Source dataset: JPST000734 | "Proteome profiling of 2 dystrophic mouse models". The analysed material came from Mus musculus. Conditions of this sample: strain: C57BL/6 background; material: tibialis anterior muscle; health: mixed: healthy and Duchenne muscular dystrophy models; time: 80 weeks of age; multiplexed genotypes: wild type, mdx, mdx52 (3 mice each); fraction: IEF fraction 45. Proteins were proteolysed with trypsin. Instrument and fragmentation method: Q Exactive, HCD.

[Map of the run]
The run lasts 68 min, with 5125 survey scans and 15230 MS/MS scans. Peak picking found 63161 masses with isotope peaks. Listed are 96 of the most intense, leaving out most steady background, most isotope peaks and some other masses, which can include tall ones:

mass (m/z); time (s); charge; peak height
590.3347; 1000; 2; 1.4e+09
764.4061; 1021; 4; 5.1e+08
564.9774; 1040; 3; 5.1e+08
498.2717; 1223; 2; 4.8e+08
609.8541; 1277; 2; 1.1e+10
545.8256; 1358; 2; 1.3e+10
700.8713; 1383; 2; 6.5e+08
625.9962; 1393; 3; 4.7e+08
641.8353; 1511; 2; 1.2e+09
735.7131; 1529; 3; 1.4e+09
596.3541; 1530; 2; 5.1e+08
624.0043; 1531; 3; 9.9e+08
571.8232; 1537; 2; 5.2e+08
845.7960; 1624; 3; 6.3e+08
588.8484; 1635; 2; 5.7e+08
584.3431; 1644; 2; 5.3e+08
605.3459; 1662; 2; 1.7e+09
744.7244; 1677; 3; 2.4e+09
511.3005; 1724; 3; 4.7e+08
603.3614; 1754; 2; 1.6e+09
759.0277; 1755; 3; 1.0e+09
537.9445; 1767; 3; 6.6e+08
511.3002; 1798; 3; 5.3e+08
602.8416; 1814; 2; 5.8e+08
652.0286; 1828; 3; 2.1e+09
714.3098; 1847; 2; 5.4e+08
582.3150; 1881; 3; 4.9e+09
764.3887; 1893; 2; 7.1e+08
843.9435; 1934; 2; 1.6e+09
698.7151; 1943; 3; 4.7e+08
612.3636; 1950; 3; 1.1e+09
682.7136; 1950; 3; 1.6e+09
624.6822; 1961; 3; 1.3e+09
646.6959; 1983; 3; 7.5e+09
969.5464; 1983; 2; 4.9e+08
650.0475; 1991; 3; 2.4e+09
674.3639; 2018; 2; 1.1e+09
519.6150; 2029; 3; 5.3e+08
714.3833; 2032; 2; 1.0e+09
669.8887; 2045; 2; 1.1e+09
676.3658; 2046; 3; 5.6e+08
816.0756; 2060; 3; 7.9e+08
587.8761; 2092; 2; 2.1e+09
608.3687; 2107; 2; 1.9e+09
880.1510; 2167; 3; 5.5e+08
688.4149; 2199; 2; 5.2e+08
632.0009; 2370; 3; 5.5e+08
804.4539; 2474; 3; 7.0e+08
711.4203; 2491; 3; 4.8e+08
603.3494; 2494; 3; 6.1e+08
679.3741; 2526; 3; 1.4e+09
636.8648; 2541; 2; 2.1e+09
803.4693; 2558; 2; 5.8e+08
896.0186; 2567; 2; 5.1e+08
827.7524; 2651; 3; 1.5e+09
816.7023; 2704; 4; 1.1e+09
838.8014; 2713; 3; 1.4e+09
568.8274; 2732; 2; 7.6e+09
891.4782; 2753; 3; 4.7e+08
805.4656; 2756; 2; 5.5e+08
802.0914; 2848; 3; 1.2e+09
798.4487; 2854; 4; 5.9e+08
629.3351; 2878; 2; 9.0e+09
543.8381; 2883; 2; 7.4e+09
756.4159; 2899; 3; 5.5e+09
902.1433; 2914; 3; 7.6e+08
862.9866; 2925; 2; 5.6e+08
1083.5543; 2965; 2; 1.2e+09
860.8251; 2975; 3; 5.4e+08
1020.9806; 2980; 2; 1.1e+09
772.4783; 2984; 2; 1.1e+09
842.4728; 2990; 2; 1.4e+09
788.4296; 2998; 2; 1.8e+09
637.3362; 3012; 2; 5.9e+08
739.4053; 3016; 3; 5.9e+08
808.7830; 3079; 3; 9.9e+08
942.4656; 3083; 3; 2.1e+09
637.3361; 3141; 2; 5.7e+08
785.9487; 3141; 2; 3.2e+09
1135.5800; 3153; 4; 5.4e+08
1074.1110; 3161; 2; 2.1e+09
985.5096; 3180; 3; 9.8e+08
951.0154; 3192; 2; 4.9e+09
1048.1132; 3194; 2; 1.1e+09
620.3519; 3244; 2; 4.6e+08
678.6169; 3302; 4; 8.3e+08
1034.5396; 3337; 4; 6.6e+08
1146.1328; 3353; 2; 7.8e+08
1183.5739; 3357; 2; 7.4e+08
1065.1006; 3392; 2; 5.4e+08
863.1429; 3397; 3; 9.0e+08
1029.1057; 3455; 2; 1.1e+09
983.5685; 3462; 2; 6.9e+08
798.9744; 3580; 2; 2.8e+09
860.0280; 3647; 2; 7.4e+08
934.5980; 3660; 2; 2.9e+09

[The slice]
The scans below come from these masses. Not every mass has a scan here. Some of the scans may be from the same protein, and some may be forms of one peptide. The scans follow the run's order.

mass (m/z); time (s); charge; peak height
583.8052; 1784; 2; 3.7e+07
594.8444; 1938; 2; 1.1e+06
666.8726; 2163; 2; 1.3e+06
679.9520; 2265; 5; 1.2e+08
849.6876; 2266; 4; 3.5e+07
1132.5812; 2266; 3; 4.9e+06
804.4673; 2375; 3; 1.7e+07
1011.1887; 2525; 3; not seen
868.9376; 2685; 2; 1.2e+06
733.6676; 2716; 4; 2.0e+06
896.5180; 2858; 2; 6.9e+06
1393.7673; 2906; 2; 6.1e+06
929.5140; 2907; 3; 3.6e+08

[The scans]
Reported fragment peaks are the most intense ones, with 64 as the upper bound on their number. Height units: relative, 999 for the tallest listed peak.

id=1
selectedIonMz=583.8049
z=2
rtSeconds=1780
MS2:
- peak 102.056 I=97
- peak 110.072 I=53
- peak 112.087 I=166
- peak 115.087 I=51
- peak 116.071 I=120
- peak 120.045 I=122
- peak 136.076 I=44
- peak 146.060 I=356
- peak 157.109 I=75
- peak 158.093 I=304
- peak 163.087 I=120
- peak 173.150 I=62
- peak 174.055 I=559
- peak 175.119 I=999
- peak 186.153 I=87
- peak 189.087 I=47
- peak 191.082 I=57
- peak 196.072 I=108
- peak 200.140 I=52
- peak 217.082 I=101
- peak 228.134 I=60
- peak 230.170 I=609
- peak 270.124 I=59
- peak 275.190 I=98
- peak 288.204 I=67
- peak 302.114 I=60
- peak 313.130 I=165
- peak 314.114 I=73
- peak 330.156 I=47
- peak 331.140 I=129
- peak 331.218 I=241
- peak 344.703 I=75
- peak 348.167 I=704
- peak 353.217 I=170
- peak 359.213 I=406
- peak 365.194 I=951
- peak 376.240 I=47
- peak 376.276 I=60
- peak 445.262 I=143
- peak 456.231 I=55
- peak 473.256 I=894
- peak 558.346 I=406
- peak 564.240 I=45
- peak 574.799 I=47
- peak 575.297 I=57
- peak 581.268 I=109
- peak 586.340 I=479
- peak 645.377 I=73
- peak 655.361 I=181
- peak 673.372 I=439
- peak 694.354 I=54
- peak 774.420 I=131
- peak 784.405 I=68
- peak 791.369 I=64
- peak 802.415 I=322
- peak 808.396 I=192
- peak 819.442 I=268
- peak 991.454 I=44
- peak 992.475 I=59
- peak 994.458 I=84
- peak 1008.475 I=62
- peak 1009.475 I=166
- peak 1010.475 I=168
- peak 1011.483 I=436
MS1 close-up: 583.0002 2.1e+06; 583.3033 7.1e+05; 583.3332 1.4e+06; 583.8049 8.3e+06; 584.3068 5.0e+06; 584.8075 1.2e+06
Labelled peaks: 175.119 y1 +R; 365.194 y2 +W(kyn); 581.268 y4 +SE; 694.354 y5 +I; 808.396 y6 +N; 359.213 b1 +(tmt)-E; 473.256 b2 +N; 586.340 b3 +I; 673.372 b4 +S; 802.415 b5 +E; 157.109 y1-H2O; 158.093 y1-NH3; 348.167 y2-NH3; 564.240 y4-NH3; 791.369 y6-NH3; 456.231 b2-NH3; 655.361 b4-H2O; 784.405 b5-H2O; 331.218 a1; 445.262 a2; 558.346 a3; 645.377 a4; 774.420 a5; 574.799 precursor-H2O++; 575.297 precursor-NH3++; 189.087 SE-CO internal; 200.140 NI-CO internal; 217.082 SE internal; 228.134 NI internal; 102.056 Imm-E; 112.087 Imm-R-NH3; 230.170 intact tag
Assignment: (tmt)-ENISEW(kyn)R (prob. 0.90)
From: Ribose-phosphate pyrophosphokinase 1 (Prps1, Q9D7G0)

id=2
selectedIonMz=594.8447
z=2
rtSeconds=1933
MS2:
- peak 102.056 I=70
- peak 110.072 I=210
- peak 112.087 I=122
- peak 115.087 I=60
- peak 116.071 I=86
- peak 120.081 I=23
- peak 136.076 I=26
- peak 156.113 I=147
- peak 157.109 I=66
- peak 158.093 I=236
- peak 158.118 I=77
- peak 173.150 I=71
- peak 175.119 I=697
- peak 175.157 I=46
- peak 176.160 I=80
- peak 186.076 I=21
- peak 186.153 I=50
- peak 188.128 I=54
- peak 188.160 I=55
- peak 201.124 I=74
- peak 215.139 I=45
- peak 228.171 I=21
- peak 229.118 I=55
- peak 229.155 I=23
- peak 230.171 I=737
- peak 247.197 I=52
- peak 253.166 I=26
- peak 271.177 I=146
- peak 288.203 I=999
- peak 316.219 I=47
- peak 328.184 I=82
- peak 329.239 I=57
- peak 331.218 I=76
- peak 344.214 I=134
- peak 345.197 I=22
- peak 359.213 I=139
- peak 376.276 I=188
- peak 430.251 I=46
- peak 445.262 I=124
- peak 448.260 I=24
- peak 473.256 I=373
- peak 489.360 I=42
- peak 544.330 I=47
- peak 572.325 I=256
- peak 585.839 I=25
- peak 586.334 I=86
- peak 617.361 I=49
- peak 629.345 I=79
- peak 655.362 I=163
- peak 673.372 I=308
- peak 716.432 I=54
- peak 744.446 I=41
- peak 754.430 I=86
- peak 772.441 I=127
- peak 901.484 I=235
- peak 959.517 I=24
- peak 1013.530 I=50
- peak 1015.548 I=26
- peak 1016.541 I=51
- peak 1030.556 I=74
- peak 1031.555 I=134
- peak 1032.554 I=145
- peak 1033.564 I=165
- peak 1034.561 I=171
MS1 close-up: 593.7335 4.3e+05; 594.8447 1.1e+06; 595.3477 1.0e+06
Labelled peaks: 175.119 y1 +R; 288.203 y2 +L; 617.361 y5 +TVE; 716.432 y6 +V; 344.214 b1 +(tmt)-N; 473.256 b2 +E; 572.325 b3 +V; 673.372 b4 +T; 772.441 b5 +V; 901.484 b6 +E; 157.109 y1-H2O; 158.093 y1-NH3; 271.177 y2-NH3; 655.362 b4-H2O; 754.430 b5-H2O; 316.219 a1; 445.262 a2; 544.330 a3; 744.446 a5; 585.839 precursor-H2O++; 586.334 precursor-NH3++; 201.124 VT internal; 229.118 EV internal; 102.056 Imm-E; 112.087 Imm-R-NH3; 230.171 intact tag
Assignment: (tmt)-NEVTVELR (prob. 0.99)
From: Importin subunit alpha-4 (Kpna3, O35344)

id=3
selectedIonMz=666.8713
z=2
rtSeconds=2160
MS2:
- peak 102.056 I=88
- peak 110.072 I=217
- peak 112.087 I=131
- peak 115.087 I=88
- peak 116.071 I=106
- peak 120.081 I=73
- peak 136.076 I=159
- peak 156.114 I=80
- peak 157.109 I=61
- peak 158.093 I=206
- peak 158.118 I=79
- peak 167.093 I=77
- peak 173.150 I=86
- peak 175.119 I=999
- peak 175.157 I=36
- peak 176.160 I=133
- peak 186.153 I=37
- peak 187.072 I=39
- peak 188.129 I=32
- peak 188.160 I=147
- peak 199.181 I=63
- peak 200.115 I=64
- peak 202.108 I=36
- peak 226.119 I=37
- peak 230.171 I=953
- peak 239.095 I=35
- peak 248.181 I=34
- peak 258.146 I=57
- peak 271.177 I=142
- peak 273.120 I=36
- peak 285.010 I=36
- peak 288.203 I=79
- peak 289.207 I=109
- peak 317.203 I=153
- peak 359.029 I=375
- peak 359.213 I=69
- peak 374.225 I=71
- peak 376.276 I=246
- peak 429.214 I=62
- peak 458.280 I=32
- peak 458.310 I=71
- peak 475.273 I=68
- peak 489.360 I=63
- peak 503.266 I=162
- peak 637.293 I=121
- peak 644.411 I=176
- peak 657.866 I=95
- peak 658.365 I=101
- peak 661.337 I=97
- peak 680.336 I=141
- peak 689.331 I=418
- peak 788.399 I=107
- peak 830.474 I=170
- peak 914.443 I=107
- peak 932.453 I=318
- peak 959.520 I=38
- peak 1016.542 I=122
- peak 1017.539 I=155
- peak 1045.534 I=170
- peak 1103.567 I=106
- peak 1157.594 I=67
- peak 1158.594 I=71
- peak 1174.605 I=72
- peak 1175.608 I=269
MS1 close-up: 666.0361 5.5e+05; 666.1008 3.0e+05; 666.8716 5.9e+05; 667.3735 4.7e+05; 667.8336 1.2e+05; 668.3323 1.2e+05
Labelled peaks: 175.119 y1 +R; 288.203 y2 +L; 458.310 y4 +GL; 644.411 y6 +VS; 830.474 y8 +GE; 959.520 y9 +E; 1016.542 y10 +G; 317.203 b1 +(tmt)-S; 374.225 b2 +G; 503.266 b3 +E; 689.331 b5 +GE; 788.399 b6 +V; 932.453 b8 +SG; 1045.534 b9 +L; 157.109 y1-H2O; 158.093 y1-NH3; 271.177 y2-NH3; 914.443 b8-H2O; 289.207 a1; 475.273 a3; 661.337 a5; 1017.539 a9; 657.866 precursor-H2O++; 187.072 GE internal; 258.146 SGL internal; 102.056 Imm-E; 112.087 Imm-R-NH3; 230.171 intact tag; 658.365 precursor-H2O++ iso1
Assignment: (tmt)-SGEGEVSGLLR (prob. 0.99)
From: Transcription intermediary factor 1-beta (Trim28, Q62318)

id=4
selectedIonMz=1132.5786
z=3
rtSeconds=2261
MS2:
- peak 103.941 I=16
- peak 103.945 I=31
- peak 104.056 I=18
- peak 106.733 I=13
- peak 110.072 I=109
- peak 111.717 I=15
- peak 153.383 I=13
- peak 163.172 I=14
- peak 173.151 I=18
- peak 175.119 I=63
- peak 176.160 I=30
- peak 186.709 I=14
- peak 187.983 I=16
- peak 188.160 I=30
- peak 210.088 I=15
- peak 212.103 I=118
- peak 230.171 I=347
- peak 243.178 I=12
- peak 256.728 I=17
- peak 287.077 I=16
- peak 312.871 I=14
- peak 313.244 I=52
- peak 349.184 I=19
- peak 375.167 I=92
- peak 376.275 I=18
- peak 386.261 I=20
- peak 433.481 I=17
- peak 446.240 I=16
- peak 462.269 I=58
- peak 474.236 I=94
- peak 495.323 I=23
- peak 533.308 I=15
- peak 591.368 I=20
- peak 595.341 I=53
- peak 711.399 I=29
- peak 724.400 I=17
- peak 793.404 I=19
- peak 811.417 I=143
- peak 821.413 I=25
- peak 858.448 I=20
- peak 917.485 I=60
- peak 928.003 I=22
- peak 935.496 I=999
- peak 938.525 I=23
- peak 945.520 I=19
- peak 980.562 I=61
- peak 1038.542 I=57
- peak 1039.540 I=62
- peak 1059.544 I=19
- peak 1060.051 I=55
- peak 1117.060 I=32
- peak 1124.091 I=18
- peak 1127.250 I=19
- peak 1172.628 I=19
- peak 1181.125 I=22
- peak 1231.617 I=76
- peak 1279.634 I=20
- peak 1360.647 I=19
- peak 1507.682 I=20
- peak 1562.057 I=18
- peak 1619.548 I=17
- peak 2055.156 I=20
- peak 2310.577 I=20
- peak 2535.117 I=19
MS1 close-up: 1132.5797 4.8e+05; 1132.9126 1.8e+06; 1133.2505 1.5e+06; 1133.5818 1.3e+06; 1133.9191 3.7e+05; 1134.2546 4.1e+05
Labelled peaks: 175.119 y1 +R; 349.184 y3 +SS; 462.269 y4 +L; 724.400 y6 +YV; 935.496 y8 +PN; 1507.682 y14; 595.341 b2 +(tmt)-HK(succ); 811.417 b4 +TD; 1038.542 b6 +LN; 1059.544 b14++; 1117.060 b15++ +D; 1279.634 b18++ +LDP; 821.413 y7-NH3; 917.485 y8-H2O; 793.404 b4-H2O; 212.103 PN internal; 375.167 PNY internal; 474.236 PNYV internal; 110.072 Imm-H; 230.171 intact tag; 1039.540 b6 iso1
Assignment: (tmt)-HK(succ)TDLNHENLK(tmt)GGDDLDPNYVLSSR (prob. 0.85)
From: Creatine kinase M-type (Ckm, P07310)

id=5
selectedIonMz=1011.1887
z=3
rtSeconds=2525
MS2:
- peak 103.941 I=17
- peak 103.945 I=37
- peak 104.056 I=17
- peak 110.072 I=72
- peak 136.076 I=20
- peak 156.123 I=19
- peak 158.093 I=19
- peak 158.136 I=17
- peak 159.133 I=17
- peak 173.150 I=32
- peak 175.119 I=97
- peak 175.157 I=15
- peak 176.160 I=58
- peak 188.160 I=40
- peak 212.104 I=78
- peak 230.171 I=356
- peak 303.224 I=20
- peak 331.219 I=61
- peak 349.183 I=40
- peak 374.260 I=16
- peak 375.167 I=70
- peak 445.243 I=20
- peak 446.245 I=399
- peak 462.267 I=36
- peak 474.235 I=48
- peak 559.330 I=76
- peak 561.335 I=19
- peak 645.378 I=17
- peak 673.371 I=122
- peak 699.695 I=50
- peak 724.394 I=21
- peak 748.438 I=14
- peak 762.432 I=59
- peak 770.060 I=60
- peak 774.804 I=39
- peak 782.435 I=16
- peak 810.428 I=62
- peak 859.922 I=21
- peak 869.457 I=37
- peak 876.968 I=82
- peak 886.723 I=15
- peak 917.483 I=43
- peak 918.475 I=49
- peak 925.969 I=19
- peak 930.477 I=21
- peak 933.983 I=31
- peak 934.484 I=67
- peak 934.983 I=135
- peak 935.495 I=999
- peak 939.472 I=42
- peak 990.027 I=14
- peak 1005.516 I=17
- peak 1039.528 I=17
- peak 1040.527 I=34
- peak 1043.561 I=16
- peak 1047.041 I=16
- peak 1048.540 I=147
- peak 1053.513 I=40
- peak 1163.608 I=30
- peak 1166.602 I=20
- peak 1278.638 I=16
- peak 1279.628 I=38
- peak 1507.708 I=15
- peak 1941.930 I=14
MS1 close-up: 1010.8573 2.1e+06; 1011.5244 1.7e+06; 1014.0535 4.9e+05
Labelled peaks: 175.119 y1 +R; 349.183 y3 +SS; 462.267 y4 +L; 561.335 y5 +V; 724.394 y6 +Y; 935.495 y8 +PN; 1163.608 y10 +LD; 1278.638 y11 +D; 1507.708 y14 +GGD; 331.219 b1 +(tmt)-T; 446.245 b2 +D; 559.330 b3 +L; 673.371 b4 +N; 810.428 b5 +H; 939.472 b6 +E; 1053.513 b7 +N; 1166.602 b8 +L; 762.432 b9++ +K(tmt); 876.968 b12++ +GGD; 934.484 b13++ +D; 1048.540 b15++ +LD; 158.093 y1-NH3; 445.243 y4-NH3; 917.483 y8-H2O; 918.475 y8-NH3; 782.435 b10-NH3++; 925.969 b13-NH3++; 1039.528 b15-H2O++; 303.224 a1; 645.378 a4; 212.104 PN internal; 375.167 PNY internal; 474.235 PNYV internal; 110.072 Imm-H; 136.076 Imm-Y; 230.171 intact tag; 934.983 b13++ iso1
Assignment: (tmt)-TDLNHENLK(tmt)GGDDLDPNYVLSSR with an M+1 precursor (prob. 0.90)
From: Creatine kinase M-type (Ckm, P07310)

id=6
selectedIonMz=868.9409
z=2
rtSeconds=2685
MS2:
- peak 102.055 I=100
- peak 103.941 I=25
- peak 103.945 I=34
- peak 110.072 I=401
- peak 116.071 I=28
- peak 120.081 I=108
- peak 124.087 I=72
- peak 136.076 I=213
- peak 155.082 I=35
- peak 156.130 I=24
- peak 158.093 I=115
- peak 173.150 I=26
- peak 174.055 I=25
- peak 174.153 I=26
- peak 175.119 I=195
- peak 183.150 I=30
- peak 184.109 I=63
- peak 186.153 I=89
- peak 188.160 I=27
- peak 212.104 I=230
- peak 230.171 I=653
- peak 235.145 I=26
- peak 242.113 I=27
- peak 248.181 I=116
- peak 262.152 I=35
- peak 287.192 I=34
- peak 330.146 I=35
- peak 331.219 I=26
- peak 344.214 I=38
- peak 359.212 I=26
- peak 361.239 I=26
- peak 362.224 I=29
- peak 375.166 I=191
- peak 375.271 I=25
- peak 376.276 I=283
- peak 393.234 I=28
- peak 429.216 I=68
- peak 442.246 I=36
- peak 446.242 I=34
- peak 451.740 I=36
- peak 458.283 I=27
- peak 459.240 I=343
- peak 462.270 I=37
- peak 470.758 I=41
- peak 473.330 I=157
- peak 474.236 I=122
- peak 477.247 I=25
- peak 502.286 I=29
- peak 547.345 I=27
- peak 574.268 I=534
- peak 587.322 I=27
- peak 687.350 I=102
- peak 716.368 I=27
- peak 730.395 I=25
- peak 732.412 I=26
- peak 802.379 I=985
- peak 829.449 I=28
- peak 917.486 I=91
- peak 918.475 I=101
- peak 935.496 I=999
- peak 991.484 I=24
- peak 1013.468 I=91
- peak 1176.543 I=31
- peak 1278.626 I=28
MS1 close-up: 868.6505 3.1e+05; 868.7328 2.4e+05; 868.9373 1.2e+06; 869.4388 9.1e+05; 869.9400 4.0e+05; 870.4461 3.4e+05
Compared with scan 4, the neutral mass is about 1658.85 Da lighter. Recurring here: that scan's y1, y4 and y8.
Labelled peaks: 175.119 y1 +R; 262.152 y2 +S; 462.270 y4 +LS; 935.496 y8; 1278.626 y11 +DLD; 287.192 b1 +(tmt)-G; 344.214 b2 +G; 459.240 b3 +D; 574.268 b4 +D; 687.350 b5 +L; 802.379 b6 +D; 1013.468 b8 +PN; 1176.543 b9 +Y; 158.093 y1-NH3; 917.486 y8-H2O; 918.475 y8-NH3; 184.109 PN-CO internal; 212.104 PN internal; 375.166 PNY internal; 474.236 PNYV internal; 587.322 PNYVL internal; 136.076 Imm-Y; 230.171 intact tag
Assignment: (tmt)-GGDDLDPNYVLSSR (prob. 0.99)
From: Creatine kinase M-type (Ckm, P07310) (or a close relative)

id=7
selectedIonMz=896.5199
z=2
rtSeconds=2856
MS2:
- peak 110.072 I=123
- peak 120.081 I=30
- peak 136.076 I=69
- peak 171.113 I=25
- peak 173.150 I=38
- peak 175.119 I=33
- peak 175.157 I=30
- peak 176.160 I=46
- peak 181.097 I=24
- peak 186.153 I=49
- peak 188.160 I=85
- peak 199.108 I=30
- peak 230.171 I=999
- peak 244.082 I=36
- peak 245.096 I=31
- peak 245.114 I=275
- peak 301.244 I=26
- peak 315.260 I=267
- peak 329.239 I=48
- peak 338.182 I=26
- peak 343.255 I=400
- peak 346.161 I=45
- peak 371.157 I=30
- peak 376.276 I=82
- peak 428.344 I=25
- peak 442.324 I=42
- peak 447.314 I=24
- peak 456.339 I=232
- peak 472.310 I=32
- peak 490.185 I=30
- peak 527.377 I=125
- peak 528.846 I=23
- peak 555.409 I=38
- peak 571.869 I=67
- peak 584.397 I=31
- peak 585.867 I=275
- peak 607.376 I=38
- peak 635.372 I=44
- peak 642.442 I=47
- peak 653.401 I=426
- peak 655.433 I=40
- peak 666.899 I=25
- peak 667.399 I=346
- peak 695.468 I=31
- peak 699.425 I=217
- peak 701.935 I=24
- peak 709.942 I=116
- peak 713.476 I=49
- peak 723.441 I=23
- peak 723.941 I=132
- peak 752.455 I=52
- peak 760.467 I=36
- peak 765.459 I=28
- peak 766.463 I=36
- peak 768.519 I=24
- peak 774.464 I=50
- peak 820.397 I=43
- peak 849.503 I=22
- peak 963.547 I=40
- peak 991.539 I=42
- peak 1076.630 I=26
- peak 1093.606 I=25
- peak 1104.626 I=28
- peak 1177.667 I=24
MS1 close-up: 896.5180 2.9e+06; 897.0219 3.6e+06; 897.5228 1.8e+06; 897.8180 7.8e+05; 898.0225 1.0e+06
Labelled peaks: 245.114 y2 +PE; 346.161 y3 +T; 1093.606 y7; 343.255 b1 +(tmt)-I; 456.339 b2 +L; 527.377 b3 +A; 584.397 b4 +G; 699.425 b5 +D; 528.846 b6++ +K(tmt); 585.867 b7++ +N; 667.399 b8++ +Y; 723.941 b9++ +I; 774.464 b10++ +T; 765.459 b10-H2O++; 315.260 a1; 428.344 a2; 171.113 TP-CO internal; 181.097 TP-H2O internal; 199.108 TP internal; 472.310 K(tmt)N internal; 635.372 K(tmt)NY internal; 136.076 Imm-Y; 230.171 intact tag
Assignment: (tmt)-ILAGDK(tmt)NYITPE (prob. 0.99)
From: Alpha-actinin-3 (Actn3, O88990)

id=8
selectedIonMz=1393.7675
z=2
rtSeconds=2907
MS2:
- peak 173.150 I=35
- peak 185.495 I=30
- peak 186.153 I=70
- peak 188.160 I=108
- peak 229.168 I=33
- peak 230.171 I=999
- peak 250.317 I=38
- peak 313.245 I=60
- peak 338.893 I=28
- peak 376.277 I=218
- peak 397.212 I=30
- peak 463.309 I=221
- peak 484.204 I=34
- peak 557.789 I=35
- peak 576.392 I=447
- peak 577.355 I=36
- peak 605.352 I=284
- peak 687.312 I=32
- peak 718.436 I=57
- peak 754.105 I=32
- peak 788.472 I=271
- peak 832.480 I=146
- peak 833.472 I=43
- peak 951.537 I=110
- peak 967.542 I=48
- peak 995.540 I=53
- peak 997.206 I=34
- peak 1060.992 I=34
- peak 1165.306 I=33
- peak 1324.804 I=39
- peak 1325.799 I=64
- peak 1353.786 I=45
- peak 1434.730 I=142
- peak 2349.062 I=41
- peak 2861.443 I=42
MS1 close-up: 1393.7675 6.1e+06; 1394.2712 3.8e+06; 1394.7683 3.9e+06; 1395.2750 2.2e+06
Labelled peaks: 376.277 y1 +K(tmt); 463.309 y2 +S; 576.392 y3 +L; 788.472 y5 +PD; 951.537 y6 +Y; 1434.730 y10; 605.352 b2 +(tmt)-FK(succ); 718.436 b3 +L; 832.480 b4 +N; 995.540 b5 +Y; 577.355 a2; 967.542 a5; 484.204 PQEE internal; 230.171 intact tag
Assignment: (tmt)-FK(succ)LNYK(tmt)PQEEYPDLSK(tmt) (prob. 0.90)
From: Creatine kinase M-type (Ckm, P07310)

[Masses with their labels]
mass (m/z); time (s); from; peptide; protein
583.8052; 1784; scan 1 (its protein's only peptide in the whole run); (tmt)-ENISEW(kyn)R; Prps1 (rests on one peptide)
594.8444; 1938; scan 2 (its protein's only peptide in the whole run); (tmt)-NEVTVELR; Kpna3 (rests on one peptide)
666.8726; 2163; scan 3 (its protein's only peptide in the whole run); (tmt)-SGEGEVSGLLR; Trim28 (rests on one peptide)
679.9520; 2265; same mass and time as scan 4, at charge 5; (tmt)-HK(succ)TDLNHENLK(tmt)GGDDLDPNYVLSSR; Ckm
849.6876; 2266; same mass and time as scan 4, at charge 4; (tmt)-HK(succ)TDLNHENLK(tmt)GGDDLDPNYVLSSR; Ckm
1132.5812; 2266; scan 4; (tmt)-HK(succ)TDLNHENLK(tmt)GGDDLDPNYVLSSR; Ckm
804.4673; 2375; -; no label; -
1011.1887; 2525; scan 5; (tmt)-TDLNHENLK(tmt)GGDDLDPNYVLSSR with an M+1 precursor; Ckm
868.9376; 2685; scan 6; (tmt)-GGDDLDPNYVLSSR; Ckm (or a close relative)
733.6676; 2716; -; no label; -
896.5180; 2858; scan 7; (tmt)-ILAGDK(tmt)NYITPE; Actn3
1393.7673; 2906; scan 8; (tmt)-FK(succ)LNYK(tmt)PQEEYPDLSK(tmt); Ckm
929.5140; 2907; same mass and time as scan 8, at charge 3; (tmt)-FK(succ)LNYK(tmt)PQEEYPDLSK(tmt); Ckm

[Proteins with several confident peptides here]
- Scans 4, 5, 6 and 8: 4 peptides of Creatine kinase M-type (Ckm, P07310). These scans cover residues 10-25 and 106-130 of its 381 residues. 1 of the peptides could also come from a close relative.